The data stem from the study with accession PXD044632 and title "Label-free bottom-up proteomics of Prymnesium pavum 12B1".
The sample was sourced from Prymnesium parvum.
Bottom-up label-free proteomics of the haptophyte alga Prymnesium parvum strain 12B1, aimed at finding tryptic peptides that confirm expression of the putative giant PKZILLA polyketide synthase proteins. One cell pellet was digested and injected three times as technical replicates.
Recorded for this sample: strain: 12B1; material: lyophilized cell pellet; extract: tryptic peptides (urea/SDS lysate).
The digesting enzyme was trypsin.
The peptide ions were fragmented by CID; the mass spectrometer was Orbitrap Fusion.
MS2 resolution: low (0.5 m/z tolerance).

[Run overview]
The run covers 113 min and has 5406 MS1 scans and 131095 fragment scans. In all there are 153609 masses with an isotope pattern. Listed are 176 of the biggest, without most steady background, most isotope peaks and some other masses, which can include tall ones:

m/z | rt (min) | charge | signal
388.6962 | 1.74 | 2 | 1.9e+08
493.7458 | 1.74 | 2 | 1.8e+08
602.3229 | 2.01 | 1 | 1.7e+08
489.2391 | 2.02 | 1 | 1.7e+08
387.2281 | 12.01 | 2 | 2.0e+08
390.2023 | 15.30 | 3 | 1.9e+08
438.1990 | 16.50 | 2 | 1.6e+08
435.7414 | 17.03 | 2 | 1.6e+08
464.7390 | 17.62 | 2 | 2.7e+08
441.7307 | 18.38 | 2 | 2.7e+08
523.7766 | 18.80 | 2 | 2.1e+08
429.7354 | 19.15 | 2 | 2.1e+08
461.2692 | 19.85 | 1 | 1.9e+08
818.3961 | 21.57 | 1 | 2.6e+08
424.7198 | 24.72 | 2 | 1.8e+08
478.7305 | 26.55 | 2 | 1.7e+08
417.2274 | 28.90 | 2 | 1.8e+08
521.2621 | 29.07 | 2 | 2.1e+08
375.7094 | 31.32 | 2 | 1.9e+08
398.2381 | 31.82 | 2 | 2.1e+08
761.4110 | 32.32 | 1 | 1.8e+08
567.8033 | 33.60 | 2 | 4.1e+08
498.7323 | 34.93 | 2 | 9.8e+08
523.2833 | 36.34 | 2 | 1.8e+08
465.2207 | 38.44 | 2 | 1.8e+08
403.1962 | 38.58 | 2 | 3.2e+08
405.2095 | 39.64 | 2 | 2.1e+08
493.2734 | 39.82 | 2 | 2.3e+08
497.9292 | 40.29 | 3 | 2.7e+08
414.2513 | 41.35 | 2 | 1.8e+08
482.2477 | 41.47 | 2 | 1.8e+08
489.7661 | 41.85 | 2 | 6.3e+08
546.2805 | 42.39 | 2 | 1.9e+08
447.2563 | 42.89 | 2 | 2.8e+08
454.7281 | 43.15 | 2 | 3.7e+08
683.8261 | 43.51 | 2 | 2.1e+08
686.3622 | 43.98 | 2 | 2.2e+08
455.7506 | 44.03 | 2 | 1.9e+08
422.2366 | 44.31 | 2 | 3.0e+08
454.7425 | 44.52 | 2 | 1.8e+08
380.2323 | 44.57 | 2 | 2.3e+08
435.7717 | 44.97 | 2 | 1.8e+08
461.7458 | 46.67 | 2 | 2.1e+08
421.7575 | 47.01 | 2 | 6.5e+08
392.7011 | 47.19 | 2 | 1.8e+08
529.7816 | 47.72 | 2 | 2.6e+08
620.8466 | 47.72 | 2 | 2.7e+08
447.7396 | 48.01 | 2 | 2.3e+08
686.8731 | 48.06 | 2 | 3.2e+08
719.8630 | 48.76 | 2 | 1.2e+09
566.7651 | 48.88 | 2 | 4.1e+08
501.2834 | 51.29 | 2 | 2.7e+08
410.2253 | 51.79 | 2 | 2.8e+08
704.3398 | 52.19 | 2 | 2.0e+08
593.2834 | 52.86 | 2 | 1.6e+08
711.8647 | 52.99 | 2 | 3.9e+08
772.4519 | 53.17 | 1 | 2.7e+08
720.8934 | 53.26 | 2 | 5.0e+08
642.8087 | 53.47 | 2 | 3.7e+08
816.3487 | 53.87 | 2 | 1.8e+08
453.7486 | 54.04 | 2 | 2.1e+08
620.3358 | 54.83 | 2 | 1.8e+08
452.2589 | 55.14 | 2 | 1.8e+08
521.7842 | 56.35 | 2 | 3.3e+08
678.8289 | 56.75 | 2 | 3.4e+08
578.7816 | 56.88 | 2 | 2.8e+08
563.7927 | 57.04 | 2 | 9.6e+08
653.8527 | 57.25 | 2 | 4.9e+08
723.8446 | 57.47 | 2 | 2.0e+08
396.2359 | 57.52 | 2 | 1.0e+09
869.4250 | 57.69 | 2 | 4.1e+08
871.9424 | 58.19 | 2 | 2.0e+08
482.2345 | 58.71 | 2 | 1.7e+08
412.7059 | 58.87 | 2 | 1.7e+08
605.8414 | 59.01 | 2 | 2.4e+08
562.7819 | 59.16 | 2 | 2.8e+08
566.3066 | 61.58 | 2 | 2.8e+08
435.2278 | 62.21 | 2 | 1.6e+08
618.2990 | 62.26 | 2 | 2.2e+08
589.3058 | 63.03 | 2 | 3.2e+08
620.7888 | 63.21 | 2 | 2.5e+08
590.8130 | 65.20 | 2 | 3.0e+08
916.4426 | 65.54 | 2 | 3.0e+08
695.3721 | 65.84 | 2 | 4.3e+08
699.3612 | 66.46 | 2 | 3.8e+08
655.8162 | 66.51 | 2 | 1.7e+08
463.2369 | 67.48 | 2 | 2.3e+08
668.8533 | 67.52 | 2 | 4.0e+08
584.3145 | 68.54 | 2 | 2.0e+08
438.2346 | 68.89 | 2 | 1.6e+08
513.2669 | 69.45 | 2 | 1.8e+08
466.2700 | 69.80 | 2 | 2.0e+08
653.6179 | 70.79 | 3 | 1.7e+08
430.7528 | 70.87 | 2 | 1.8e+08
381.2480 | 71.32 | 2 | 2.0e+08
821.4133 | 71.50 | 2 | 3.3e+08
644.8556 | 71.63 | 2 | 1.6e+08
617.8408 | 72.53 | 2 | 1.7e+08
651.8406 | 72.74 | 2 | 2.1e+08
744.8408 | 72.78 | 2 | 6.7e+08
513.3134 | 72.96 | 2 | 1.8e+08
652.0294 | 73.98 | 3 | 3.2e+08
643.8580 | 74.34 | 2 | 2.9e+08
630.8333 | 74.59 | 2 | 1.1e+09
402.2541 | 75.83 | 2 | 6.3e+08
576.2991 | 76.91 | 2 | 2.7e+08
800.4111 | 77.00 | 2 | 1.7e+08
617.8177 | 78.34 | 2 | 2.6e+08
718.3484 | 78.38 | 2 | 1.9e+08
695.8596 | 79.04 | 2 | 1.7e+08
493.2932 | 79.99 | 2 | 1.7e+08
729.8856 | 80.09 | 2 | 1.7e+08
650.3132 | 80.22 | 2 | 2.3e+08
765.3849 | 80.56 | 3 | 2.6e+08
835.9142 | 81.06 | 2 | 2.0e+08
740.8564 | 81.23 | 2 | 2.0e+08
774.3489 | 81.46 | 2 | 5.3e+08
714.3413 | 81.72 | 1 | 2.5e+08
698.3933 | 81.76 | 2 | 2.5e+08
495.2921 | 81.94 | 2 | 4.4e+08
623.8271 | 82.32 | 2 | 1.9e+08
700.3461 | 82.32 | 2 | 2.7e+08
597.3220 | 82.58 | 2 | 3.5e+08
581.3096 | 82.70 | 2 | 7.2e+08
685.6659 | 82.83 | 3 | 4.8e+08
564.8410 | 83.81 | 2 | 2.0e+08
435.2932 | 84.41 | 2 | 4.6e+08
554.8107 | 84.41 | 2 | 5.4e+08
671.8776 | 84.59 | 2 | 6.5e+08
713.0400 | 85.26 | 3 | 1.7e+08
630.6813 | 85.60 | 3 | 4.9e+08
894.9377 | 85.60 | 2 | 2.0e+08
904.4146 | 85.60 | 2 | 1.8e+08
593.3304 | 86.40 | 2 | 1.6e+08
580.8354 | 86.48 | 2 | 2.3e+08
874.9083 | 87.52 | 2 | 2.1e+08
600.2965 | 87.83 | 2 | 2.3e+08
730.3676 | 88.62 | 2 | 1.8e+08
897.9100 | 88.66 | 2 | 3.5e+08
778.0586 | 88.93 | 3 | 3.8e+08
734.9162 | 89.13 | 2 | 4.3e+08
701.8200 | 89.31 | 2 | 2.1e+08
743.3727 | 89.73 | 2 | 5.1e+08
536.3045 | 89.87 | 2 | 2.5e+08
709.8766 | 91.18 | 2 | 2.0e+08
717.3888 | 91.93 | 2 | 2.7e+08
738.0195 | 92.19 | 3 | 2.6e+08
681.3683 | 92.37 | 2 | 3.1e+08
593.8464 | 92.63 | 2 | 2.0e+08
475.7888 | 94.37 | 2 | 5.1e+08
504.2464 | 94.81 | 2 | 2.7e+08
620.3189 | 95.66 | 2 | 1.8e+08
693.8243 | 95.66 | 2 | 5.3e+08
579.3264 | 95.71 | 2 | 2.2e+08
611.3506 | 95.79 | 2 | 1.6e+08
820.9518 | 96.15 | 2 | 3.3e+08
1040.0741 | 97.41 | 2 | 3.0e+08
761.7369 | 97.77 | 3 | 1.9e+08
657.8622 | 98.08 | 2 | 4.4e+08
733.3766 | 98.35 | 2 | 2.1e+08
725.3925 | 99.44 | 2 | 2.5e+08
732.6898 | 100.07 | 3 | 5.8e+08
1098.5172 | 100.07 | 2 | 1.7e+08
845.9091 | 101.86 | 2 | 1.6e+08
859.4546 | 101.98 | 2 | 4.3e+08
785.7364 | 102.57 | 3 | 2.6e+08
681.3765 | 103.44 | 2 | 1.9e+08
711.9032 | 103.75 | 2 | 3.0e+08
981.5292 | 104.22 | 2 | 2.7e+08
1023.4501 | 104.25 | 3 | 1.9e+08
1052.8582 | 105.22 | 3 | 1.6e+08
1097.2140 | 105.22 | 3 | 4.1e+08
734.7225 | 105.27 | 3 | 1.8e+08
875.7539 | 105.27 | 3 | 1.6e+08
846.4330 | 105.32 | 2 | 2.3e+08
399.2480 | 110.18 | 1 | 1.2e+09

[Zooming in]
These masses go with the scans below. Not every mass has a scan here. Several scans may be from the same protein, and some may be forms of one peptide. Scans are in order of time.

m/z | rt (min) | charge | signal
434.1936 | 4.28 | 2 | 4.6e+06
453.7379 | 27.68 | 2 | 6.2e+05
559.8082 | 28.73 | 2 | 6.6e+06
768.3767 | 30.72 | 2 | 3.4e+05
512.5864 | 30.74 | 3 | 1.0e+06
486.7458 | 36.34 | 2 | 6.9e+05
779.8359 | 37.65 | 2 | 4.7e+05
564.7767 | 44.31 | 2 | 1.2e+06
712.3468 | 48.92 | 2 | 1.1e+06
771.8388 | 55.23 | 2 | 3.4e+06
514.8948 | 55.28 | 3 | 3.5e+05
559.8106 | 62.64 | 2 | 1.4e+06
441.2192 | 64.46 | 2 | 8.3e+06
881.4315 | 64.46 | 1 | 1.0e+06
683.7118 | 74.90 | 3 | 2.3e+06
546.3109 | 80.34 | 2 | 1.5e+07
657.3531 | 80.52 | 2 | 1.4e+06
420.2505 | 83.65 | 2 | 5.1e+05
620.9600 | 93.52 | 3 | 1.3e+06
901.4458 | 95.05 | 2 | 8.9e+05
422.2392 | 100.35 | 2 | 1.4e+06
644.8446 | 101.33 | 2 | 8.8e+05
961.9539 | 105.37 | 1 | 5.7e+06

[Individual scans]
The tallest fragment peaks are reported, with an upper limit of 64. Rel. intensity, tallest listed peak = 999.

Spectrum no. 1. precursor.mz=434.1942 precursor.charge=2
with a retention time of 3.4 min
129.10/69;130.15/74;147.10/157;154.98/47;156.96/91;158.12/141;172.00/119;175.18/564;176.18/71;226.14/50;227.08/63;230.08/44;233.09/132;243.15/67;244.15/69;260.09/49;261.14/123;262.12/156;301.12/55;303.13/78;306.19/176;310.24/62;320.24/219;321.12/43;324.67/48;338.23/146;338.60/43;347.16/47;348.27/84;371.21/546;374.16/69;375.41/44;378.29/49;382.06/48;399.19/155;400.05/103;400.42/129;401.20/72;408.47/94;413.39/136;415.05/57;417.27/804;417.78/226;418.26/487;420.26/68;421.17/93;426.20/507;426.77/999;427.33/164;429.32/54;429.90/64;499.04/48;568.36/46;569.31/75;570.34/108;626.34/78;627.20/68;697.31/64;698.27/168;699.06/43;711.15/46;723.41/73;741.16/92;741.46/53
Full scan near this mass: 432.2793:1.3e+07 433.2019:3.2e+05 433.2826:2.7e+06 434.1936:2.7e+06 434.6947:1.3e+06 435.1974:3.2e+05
Plausible peptides: no peptide assigned

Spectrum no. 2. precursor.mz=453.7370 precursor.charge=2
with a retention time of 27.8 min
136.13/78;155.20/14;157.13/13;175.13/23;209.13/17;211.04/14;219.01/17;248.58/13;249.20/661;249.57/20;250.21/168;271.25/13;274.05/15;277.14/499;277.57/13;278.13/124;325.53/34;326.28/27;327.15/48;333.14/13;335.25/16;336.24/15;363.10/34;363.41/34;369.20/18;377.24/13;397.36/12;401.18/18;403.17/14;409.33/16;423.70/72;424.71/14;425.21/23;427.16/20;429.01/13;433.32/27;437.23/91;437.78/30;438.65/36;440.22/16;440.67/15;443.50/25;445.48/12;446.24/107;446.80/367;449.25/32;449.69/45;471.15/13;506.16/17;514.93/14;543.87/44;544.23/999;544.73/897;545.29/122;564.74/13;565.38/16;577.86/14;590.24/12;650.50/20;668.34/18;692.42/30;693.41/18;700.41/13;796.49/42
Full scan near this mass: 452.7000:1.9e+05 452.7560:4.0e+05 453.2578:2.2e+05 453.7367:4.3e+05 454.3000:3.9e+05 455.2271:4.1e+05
Plausible peptides: unidentified

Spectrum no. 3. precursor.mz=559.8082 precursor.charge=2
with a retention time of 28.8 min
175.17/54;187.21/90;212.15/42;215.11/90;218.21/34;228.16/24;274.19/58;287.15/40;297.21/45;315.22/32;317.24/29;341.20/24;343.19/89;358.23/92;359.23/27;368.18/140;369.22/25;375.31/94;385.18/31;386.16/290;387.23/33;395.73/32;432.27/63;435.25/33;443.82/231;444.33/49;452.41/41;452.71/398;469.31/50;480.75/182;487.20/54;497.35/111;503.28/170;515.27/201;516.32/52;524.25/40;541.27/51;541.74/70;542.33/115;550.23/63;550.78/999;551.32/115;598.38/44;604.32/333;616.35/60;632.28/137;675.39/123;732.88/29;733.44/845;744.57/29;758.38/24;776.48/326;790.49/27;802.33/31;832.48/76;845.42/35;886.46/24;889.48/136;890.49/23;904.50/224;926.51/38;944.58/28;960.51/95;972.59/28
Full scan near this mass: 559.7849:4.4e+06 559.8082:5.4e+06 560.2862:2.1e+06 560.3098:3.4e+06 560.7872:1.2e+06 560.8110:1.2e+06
Plausible peptides: {"ARTDATTIAAK": "98%"}
Peak labels: 218.21 is y2, 228.16 is b2, 385.18 is y4-NH3, 395.73 is y8 2+, 444.33 is b4, 503.28 is y5, 515.27 is b5, 516.32 is b5 isotope, 524.25 is y10 2+, 550.78 is p-H2O 2+, 604.32 is y6, 616.35 is b6, 675.39 is y7, 790.49 is y8, 972.59 is b10

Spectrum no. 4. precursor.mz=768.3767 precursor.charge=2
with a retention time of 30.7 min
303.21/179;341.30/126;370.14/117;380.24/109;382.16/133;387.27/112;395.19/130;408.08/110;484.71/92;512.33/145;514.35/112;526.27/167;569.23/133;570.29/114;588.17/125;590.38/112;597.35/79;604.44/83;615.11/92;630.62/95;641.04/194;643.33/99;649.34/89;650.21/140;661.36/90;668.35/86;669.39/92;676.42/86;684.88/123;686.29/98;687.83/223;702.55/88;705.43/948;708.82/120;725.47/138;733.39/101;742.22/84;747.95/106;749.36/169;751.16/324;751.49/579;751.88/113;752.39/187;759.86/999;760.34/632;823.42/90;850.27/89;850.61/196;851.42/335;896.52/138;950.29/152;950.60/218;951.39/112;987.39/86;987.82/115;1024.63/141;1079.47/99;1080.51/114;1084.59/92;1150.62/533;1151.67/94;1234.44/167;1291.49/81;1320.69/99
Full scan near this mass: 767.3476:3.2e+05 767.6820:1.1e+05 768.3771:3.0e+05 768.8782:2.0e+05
Plausible peptides: {"ETGVAEVTTSEEKR": "90%"}
Peak labels: 303.21 is y2, 387.27 is b4, 569.23 is b6-H2O, 668.35 is b7-H2O, 686.29 is b7, 749.36 is y6, 759.86 is p-H2O 2+, 760.34 is p-NH3 2+, 850.61 is y7

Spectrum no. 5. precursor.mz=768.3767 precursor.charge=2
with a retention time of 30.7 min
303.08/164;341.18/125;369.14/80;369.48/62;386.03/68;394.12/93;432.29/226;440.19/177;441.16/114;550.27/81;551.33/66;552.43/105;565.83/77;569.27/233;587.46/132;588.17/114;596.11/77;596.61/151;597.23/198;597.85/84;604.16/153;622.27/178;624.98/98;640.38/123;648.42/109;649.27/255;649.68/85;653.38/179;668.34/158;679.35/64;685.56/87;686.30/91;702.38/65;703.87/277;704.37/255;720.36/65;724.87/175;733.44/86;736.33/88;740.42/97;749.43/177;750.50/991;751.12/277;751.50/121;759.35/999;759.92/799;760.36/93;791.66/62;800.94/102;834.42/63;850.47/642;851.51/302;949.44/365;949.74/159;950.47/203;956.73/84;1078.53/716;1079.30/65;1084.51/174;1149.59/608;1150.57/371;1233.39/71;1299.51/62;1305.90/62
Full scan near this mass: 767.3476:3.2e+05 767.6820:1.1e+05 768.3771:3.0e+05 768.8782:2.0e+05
Same precursor as scan 4 and at about the same time. Recurring here: that scan's b7, y6 and y7.
Plausible peptides: {"ETGVAEVTTSEEKR": "99%"}
Peak labels: 369.14 is b4-H2O, 432.29 is y3, 440.19 is b5-H2O, 569.27 is b6-H2O, 624.98 is y11 2+, 648.42 is y5, 653.38 is y12 2+, 668.34 is b7-H2O, 686.30 is b7, 703.87 is y13 2+, 749.43 is y6, 759.35 is p-H2O 2+, 850.47 is y7, 851.51 is y7 isotope, 949.44 is y8, 1078.53 is y9, 1149.59 is y10, 1150.57 is y10 isotope

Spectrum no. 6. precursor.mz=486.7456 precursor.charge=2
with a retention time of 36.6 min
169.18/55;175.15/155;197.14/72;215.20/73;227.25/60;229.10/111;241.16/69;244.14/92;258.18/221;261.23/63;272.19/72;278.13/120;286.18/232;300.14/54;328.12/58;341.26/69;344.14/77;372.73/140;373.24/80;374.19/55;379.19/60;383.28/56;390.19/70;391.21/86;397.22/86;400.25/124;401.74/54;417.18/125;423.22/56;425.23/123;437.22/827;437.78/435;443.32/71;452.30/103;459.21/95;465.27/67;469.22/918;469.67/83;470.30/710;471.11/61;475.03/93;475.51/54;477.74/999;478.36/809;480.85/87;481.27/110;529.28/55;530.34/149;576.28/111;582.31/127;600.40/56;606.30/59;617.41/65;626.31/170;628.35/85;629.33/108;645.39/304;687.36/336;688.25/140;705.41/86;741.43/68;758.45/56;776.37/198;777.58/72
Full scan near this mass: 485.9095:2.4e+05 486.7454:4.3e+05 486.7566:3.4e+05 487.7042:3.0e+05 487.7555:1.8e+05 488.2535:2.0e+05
Plausible peptides: {"VPAEWQSR": "90%"}
Peak labels: 169.18 is a2, 175.15 is y1, 197.14 is b2, 244.14 is y2-H2O, 373.24 is y3-NH3, 379.19 is b4-H2O, 390.19 is y3, 397.22 is b4, 437.22 is y7 2+, 477.74 is p-H2O 2+, 576.28 is y4, 705.41 is y5, 758.45 is y6-H2O, 776.37 is y6

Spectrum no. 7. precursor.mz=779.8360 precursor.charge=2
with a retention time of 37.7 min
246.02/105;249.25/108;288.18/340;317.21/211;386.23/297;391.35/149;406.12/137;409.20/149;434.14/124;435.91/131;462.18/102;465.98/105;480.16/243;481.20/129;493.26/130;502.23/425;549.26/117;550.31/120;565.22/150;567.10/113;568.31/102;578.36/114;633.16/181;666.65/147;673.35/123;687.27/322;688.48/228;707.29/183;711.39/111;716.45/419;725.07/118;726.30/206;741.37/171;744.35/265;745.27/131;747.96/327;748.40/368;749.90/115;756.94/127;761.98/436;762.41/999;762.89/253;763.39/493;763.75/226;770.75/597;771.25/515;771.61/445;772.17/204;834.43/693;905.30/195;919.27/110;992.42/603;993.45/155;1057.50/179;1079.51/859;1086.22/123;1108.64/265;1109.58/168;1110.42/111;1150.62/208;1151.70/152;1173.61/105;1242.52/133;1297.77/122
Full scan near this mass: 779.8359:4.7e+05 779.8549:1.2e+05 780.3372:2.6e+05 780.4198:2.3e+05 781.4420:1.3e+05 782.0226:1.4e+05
Plausible peptides: {"C[+57.0215]TFASSAM[+15.9949]GQANAAR": "99%"}
Peak labels: 246.02 is y2, 317.21 is y3, 409.20 is b3, 462.18 is b4-H2O, 480.16 is b4, 502.23 is y5, 549.26 is b5-H2O, 687.27 is y7, 707.29 is b7-H2O, 770.75 is p-H2O 2+, 834.43 is y8, 905.30 is y9, 992.42 is y10, 993.45 is y10 isotope, 1057.50 is b10, 1079.51 is y11, 1150.62 is y12, 1151.70 is y12 isotope, 1242.52 is b12

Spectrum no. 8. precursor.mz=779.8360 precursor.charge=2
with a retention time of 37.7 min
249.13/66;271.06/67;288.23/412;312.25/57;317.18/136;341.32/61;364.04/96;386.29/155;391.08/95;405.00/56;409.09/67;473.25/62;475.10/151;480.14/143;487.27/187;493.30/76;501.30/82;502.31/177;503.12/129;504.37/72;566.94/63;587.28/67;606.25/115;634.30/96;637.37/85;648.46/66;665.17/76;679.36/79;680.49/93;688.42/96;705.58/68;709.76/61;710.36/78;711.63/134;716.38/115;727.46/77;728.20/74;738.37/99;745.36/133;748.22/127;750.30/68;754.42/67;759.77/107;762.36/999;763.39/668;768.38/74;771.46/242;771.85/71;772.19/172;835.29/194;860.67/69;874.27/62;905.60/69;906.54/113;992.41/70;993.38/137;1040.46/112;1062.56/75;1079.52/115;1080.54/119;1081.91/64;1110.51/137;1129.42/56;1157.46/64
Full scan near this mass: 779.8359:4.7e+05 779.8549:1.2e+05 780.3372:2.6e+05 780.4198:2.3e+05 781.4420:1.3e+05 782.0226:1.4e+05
Same precursor as scan 7 and at about the same time. The peaks in common include scan 7's b3, b4, y3, y5, y9, y10 and y11.
Plausible peptides: {"C[+57.0215]TFASSAM[+15.9949]GQANAAR": "90%"}
Peak labels: 317.18 is y3, 391.08 is b3-H2O, 409.09 is b3, 480.14 is b4, 502.31 is y5, 905.60 is y9, 992.41 is y10, 1040.46 is b10-NH3, 1062.56 is y11-NH3, 1079.52 is y11, 1110.51 is b11-H2O

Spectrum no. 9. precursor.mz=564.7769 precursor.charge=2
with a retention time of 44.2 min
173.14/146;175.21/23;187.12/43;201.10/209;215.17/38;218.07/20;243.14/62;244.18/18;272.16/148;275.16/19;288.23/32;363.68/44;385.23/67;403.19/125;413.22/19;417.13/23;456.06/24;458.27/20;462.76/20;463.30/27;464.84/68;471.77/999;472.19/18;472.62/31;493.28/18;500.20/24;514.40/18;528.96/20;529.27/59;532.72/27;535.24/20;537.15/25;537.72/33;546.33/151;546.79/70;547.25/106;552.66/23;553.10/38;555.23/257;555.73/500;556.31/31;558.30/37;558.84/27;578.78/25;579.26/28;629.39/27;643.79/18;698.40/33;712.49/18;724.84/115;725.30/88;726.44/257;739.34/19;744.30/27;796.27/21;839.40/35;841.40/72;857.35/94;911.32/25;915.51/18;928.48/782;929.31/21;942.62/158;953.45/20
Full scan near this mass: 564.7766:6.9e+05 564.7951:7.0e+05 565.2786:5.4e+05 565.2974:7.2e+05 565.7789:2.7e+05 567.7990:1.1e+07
Plausible peptides: {"TVSDPEDIPR": "99%"}
Peak labels: 173.14 is a2, 175.21 is y1, 201.10 is b2, 272.16 is y2, 288.23 is b3, 363.68 is y6 2+, 403.19 is b4, 464.84 is y8 2+, 555.73 is p-H2O 2+, 726.44 is y6, 744.30 is b7, 839.40 is b8-H2O, 841.40 is y7, 857.35 is b8, 911.32 is y8-NH3, 928.48 is y8, 929.31 is y8 isotope

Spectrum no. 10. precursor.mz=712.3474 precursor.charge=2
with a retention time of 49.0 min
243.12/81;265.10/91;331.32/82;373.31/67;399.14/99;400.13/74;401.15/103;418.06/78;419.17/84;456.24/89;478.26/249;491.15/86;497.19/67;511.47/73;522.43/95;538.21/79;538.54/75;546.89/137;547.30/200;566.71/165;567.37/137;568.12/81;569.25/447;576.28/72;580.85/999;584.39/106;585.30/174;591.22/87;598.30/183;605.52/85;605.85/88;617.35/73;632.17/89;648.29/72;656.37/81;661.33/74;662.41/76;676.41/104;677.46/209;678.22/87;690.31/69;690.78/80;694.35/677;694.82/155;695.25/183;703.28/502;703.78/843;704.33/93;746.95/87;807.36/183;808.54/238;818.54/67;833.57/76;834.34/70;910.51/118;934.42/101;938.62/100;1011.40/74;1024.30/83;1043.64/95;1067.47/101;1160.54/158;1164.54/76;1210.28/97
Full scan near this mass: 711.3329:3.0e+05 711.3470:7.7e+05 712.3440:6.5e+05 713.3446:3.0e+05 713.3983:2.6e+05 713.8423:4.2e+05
Plausible peptides: not identified

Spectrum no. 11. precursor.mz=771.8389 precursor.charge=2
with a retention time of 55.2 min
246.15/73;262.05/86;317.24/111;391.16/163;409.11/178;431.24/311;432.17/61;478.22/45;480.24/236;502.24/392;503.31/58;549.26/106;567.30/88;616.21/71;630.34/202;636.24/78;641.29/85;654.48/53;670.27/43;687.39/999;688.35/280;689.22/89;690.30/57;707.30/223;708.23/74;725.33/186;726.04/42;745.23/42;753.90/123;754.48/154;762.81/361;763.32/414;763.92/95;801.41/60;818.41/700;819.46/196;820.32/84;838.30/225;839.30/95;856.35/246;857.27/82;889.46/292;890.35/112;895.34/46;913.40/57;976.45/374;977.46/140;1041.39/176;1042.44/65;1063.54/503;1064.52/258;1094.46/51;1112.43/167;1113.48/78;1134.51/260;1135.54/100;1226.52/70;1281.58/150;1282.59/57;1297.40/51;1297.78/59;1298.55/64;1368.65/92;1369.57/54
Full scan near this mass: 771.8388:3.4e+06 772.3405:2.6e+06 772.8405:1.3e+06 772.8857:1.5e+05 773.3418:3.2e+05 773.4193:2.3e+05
Relative to scan 7, the neutral mass is about 15.99 Da lighter. Shared peaks include scan 7's b3, b4, y2, y3, y5 and y7. Shifted by that mass: scan 7's b10 to 1041.39, b12 to 1226.52, y8 to 818.41, y9 to 889.46, y10 to 976.45.
Plausible peptides: {"C[+57.0215]TFASSAMGQANAAR": "99%"}
Peak labels: 246.15 is y2, 262.05 is b2, 317.24 is y3, 391.16 is b3-H2O, 409.11 is b3, 431.24 is y4, 432.17 is y4 isotope, 480.24 is b4, 502.24 is y5, 503.31 is y5 isotope, 549.26 is b5-H2O, 567.30 is b5, 630.34 is y6, 636.24 is b6-H2O, 641.29 is y13 2+, 670.27 is y7-NH3, 687.39 is y7, 688.35 is y7 isotope, 707.30 is b7-H2O, 708.23 is b7-H2O isotope, 725.33 is b7, 763.32 is p-H2O 2+, 801.41 is y8-NH3, 818.41 is y8, 819.46 is y8 isotope, 838.30 is b8-H2O, 839.30 is b8-H2O isotope, 856.35 is b8, 857.27 is b8 isotope, 889.46 is y9, 890.35 is y9 isotope, 895.34 is b9-H2O, 913.40 is b9, 976.45 is y10, 977.46 is y10 isotope, 1041.39 is b10, 1042.44 is b10 isotope, 1063.54 is y11, 1064.52 is y11 isotope, 1094.46 is b11-H2O, 1112.43 is b11, 1113.48 is b11 isotope, 1134.51 is y12, 1135.54 is y12 isotope, 1226.52 is b12, 1281.58 is y13, 1282.59 is y13 isotope, 1297.40 is b13, 1368.65 is b14, 1369.57 is b14 isotope

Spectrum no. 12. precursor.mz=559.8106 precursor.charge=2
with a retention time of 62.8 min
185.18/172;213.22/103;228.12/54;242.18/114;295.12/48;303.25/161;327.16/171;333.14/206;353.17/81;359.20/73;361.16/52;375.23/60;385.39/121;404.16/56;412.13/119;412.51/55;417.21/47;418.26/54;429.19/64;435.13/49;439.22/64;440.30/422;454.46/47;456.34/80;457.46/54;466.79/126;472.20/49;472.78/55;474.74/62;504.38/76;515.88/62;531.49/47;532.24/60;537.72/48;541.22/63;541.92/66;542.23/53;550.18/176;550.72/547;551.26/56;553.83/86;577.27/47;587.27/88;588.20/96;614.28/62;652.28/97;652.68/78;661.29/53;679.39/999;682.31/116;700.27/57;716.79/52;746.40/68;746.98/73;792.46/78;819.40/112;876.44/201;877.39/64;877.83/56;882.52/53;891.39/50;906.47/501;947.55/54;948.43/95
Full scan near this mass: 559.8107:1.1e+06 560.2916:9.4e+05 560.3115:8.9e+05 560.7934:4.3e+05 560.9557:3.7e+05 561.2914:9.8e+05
Plausible peptides: {"VAGVIFLDER": "99%"}
Peak labels: 228.12 is b3, 327.16 is b4, 440.30 is b5, 532.24 is y4, 550.72 is p-H2O 2+, 587.27 is b6, 661.29 is y5-H2O, 679.39 is y5, 682.31 is b7-H2O, 792.46 is y6, 891.39 is y7, 948.43 is y8

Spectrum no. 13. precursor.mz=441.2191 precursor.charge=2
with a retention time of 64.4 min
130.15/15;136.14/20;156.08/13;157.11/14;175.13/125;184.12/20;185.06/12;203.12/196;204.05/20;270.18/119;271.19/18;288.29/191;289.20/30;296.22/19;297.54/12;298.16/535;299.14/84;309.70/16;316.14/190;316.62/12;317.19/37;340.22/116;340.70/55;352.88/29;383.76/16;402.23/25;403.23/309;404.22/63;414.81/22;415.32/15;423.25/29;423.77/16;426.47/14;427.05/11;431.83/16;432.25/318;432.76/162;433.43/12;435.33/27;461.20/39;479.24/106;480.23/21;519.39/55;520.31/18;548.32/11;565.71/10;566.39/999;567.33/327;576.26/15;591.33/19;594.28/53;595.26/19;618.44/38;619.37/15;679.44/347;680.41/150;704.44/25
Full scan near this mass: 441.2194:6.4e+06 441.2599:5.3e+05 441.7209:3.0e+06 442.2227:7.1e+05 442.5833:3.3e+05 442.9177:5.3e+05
Plausible peptides: {"DSLYDLR": "99%"}
Peak labels: 175.13 is y1 or a2, 203.12 is b2, 270.18 is y2-H2O, 288.29 is y2, 298.16 is b3-H2O, 316.14 is b3, 340.22 is y5 2+, 403.23 is y3, 404.22 is y3 isotope, 432.25 is p-H2O 2+, 461.20 is b4-H2O, 479.24 is b4, 480.23 is b4 isotope, 566.39 is y4, 567.33 is y4 isotope, 594.28 is b5, 595.26 is b5 isotope, 679.44 is y5, 680.41 is y5 isotope

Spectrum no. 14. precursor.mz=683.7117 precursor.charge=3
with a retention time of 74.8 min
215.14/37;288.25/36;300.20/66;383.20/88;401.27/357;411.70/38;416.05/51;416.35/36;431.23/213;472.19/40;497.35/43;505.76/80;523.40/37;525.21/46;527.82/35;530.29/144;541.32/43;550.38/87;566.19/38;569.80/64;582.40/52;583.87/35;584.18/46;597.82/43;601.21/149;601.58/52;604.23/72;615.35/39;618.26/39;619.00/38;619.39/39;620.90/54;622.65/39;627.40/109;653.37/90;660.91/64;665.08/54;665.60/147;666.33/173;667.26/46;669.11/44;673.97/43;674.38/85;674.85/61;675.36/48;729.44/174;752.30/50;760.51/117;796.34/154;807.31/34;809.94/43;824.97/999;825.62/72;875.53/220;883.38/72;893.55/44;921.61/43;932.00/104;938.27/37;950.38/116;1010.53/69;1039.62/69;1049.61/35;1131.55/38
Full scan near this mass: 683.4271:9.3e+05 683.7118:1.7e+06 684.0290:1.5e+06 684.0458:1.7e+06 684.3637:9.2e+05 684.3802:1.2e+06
Plausible peptides: {"GELTPVTNVKPGDTVIVGPR": "90%"}
Peak labels: 300.20 is b3, 383.20 is b4-H2O, 401.27 is b4, 523.40 is y5-H2O, 541.32 is y5, 550.38 is y16 3+, 619.39 is y12 2+, 824.97 is y16 2+, 875.53 is y17 2+, 893.55 is b9-H2O, 932.00 is y18 2+, 938.27 is b19 2+, 1010.53 is y10, 1039.62 is b10

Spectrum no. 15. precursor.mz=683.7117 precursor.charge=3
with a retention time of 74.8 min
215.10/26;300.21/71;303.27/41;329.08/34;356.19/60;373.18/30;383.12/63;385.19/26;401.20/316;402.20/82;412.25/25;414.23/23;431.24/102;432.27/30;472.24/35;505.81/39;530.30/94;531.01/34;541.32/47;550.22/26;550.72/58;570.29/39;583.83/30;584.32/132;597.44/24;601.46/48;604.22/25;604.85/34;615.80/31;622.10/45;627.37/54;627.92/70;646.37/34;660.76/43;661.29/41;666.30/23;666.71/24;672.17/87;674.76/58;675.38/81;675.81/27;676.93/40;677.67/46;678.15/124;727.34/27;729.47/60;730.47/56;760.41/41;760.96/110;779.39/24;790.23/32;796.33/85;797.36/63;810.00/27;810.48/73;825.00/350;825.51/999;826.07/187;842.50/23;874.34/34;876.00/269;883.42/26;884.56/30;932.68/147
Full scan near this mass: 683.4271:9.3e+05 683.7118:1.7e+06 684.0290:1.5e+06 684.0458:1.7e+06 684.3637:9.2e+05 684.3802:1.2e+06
Same precursor as scan 14 and at about the same time. The peaks in common include scan 14's b3, b4, y5 and y16 2+.
Plausible peptides: {"GELTPVTNVKPGDTVIVGPR": "90%"}
Peak labels: 300.21 is b3, 329.08 is y3, 401.20 is b4, 402.20 is b4 isotope, 505.81 is y10 2+, 541.32 is y5, 584.32 is y17 3+, 678.15 is p-H2O 3+, 825.00 is y16 2+

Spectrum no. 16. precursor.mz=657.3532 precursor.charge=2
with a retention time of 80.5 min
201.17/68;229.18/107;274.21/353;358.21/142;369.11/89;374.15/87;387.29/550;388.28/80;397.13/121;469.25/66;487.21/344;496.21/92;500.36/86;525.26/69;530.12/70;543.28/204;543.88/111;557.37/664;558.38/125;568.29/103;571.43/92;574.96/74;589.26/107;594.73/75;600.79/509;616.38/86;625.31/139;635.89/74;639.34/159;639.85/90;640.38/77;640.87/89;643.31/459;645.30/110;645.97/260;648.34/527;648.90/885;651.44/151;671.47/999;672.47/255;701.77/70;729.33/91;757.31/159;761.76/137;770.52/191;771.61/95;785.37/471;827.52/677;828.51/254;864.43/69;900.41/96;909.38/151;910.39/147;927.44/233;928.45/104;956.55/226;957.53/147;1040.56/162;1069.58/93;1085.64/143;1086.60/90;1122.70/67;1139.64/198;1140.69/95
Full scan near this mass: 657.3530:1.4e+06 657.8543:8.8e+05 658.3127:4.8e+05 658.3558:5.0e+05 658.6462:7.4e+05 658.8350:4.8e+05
Plausible peptides: {"LDEEGVNGLLVR": "99%"}
Peak labels: 201.17 is a2, 229.18 is b2, 274.21 is y2, 358.21 is b3, 387.29 is y3, 388.28 is y3 isotope, 469.25 is b4-H2O, 487.21 is b4, 500.36 is y4, 543.28 is y10 2+, 557.37 is y5, 558.38 is y5 isotope, 600.79 is y11 2+, 625.31 is b6-H2O, 643.31 is b6, 648.34 is p-H2O 2+, 671.47 is y6, 672.47 is y6 isotope, 729.33 is a7, 757.31 is b7, 770.52 is y7, 771.61 is y7 isotope, 827.52 is y8, 828.51 is y8 isotope, 909.38 is b9-H2O, 927.44 is b9, 928.45 is b9 isotope, 956.55 is y9, 957.53 is y9 isotope, 1040.56 is b10, 1085.64 is y10, 1086.60 is y10 isotope, 1122.70 is b11-NH3, 1139.64 is b11, 1140.69 is b11 isotope

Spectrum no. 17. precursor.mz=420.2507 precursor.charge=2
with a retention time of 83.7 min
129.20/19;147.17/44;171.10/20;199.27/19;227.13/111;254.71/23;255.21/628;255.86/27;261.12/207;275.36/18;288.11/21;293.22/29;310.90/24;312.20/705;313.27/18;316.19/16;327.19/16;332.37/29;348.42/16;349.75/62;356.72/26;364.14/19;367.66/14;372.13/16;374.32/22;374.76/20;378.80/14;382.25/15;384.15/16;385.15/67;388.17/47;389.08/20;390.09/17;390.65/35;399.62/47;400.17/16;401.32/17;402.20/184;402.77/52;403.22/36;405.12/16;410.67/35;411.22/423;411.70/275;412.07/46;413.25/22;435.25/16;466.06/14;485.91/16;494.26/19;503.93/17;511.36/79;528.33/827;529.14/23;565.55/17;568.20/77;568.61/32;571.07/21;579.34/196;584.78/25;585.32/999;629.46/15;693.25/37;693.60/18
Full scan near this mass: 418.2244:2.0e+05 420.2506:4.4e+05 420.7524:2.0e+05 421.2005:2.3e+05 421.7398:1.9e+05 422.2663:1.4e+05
Plausible peptides: not identified

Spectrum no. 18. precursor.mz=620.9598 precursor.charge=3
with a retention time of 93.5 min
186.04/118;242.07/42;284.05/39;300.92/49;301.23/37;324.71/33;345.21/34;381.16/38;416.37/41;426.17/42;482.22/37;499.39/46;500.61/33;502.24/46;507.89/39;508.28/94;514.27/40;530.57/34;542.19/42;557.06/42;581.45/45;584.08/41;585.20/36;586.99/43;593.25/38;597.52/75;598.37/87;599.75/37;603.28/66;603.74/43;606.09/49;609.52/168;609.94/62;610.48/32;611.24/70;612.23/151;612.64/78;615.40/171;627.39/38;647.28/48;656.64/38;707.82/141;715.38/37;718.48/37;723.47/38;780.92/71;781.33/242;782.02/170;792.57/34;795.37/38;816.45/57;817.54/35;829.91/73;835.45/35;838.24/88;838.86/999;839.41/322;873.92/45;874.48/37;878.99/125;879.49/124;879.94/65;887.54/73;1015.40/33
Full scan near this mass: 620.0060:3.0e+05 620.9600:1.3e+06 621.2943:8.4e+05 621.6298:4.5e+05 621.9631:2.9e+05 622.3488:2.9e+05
Plausible peptides: {"NADFTDAYIGDFDLRK": "99%"}
Peak labels: 186.04 is b2, 284.05 is b3-NH3, 301.23 is b3, 416.37 is y3, 482.22 is y8 2+, 615.40 is p-H2O 3+, 707.82 is y12 2+, 781.33 is y13 2+, 838.86 is y14 2+, 873.92 is y15 2+

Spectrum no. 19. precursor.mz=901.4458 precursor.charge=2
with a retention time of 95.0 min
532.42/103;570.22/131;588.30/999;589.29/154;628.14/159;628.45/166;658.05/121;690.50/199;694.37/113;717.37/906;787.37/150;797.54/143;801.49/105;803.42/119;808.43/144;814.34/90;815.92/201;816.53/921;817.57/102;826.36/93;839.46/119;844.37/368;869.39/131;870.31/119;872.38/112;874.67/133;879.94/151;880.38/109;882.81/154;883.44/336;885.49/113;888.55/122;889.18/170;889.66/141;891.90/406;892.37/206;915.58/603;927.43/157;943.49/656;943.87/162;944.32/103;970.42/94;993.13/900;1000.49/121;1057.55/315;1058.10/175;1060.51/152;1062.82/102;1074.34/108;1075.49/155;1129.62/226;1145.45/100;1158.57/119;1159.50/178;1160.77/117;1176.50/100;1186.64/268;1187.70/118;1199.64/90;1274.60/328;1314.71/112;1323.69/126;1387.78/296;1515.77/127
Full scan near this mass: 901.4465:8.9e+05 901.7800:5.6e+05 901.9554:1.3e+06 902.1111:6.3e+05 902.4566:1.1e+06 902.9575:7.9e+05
Plausible peptides: not identified

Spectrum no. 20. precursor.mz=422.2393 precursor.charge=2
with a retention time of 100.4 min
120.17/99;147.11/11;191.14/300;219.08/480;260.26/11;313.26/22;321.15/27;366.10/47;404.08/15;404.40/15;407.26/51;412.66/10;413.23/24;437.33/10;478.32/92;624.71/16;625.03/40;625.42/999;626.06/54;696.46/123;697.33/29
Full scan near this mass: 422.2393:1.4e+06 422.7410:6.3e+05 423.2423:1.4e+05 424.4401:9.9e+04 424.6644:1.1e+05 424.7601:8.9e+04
Plausible peptides: {"FAFAFLK": "99%"}
Peak labels: 147.11 is y1, 191.14 is a2, 219.08 is b2, 260.26 is y2, 313.26 is y5 2+, 366.10 is b3, 407.26 is y3, 413.23 is p-H2O 2+, 478.32 is y4, 625.42 is y5, 696.46 is y6, 697.33 is b6

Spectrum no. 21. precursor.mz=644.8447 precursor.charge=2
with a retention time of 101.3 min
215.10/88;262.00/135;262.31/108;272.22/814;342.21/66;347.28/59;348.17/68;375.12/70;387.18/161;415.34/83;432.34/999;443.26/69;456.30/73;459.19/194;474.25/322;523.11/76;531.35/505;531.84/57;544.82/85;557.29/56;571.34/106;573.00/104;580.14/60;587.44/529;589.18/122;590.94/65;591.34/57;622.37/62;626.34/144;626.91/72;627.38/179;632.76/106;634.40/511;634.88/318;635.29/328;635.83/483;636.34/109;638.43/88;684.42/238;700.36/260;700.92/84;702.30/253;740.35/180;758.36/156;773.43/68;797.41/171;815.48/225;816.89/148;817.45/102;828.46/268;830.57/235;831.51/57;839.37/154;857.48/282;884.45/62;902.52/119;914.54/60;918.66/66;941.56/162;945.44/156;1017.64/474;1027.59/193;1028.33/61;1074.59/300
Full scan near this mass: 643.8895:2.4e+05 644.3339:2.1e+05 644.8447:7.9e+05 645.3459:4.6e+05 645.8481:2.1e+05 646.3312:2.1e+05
Plausible peptides: {"EAFLQILSDPR": "99%"}
Peak labels: 272.22 is y2, 348.17 is b3, 387.18 is y3, 443.26 is b4-H2O, 456.30 is y4-H2O, 474.25 is y4, 544.82 is y9 2+, 571.34 is b5-H2O, 587.44 is y5, 589.18 is b5, 635.83 is p-H2O 2+, 684.42 is b6-H2O, 700.36 is y6, 702.30 is b6, 797.41 is b7-H2O, 815.48 is b7, 828.46 is y7, 884.45 is b8-H2O, 902.52 is b8, 941.56 is y8, 1017.64 is b9

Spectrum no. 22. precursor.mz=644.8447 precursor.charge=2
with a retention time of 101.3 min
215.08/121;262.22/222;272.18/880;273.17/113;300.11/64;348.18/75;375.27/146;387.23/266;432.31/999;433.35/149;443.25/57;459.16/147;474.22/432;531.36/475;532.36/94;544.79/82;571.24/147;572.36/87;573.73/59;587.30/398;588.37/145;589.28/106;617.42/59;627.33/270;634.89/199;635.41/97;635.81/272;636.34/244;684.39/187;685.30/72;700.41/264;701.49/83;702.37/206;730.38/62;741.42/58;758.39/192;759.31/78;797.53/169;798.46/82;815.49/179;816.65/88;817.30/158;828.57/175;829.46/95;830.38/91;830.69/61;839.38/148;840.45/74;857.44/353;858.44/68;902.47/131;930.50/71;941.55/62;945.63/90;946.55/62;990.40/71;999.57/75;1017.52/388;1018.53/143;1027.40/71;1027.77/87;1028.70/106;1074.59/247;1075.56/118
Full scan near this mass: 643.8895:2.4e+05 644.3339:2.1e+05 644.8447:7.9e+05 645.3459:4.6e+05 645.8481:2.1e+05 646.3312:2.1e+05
Same precursor as scan 21 and at about the same time. Recurring here: that scan's y2, y3, y4, y5, y6, y7, y8 and y9 2+.
Plausible peptides: {"EAFLQILSDPR": "99%"}
Peak labels: 272.18 is y2, 348.18 is b3, 387.23 is y3, 443.25 is b4-H2O, 474.22 is y4, 544.79 is y9 2+, 571.24 is b5-H2O or y10-H2O 2+, 587.30 is y5, 588.37 is y5 isotope, 635.81 is p-H2O 2+, 684.39 is b6-H2O, 700.41 is y6, 701.49 is y6 isotope, 702.37 is b6, 797.53 is b7-H2O, 815.49 is b7, 816.65 is b7 isotope, 828.57 is y7, 829.46 is y7 isotope, 902.47 is b8, 941.55 is y8, 999.57 is b9-H2O, 1017.52 is b9, 1018.53 is b9 isotope

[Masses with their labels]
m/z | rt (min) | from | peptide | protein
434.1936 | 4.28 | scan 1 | unlabelled | -
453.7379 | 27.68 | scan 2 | unlabelled | -
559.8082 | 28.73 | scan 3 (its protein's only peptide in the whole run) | ARTDATTIAAK | Uncharacterized protein (A0AB34JX36) (rests on one peptide)
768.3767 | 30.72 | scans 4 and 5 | ETGVAEVTTSEEKR | EndoU domain-containing protein (A0AB34J234)
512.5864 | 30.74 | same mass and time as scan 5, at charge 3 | ETGVAEVTTSEEKR | EndoU domain-containing protein (A0AB34J234)
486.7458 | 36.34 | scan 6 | VPAEWQSR | -
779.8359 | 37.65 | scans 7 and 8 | C[+57.0215]TFASSAM[+15.9949]GQANAAR | Pentapeptide repeat-containing protein (A0AB34K2C4)
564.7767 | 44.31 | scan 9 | TVSDPEDIPR | Uncharacterized protein (A0AB34JMV2)
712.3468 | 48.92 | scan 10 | unlabelled | -
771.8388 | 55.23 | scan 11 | C[+57.0215]TFASSAMGQANAAR | Pentapeptide repeat-containing protein (A0AB34K2C4)
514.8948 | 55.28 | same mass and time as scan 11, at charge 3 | C[+57.0215]TFASSAMGQANAAR | Pentapeptide repeat-containing protein (A0AB34K2C4)
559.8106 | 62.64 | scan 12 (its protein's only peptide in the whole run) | VAGVIFLDER | Uncharacterized protein (A0AB34IWM9) (rests on one peptide)
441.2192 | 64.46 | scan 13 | DSLYDLR | Pentapeptide repeat-containing protein (A0AB34K2C4)
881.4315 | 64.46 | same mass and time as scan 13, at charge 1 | DSLYDLR | Pentapeptide repeat-containing protein (A0AB34K2C4)
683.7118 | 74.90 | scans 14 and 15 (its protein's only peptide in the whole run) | GELTPVTNVKPGDTVIVGPR | 10 kDa chaperonin (A0AB34J3E5) (rests on one peptide)
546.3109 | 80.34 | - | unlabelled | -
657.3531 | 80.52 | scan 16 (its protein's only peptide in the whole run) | LDEEGVNGLLVR | Protein kinase domain-containing protein (A0AB34JNB5) (rests on one peptide)
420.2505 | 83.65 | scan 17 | unlabelled | -
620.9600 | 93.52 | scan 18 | NADFTDAYIGDFDLRK | Pentapeptide repeat-containing protein (A0AB34K2C4)
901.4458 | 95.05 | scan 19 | unlabelled | -
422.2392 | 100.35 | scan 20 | FAFAFLK | EndoU domain-containing protein (A0AB34J234)
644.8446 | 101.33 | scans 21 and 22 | EAFLQILSDPR | Cell division control protein 73 C-terminal domain-containing protein (A0AB34JAU5)
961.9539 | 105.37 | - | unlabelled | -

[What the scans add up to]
- Scans 4, 5 and 20: 2 peptides of EndoU domain-containing protein (AB1Y20_006357, A0AB34J234). These scans cover residues 191-204 and 221-227 of its 400 residues.
- Scans 7, 8, 11, 13 and 18: 3 peptides of Pentapeptide repeat-containing protein (AB1Y20_009501, A0AB34K2C4). These scans cover residues 55-76 and 162-177 of its 204 residues.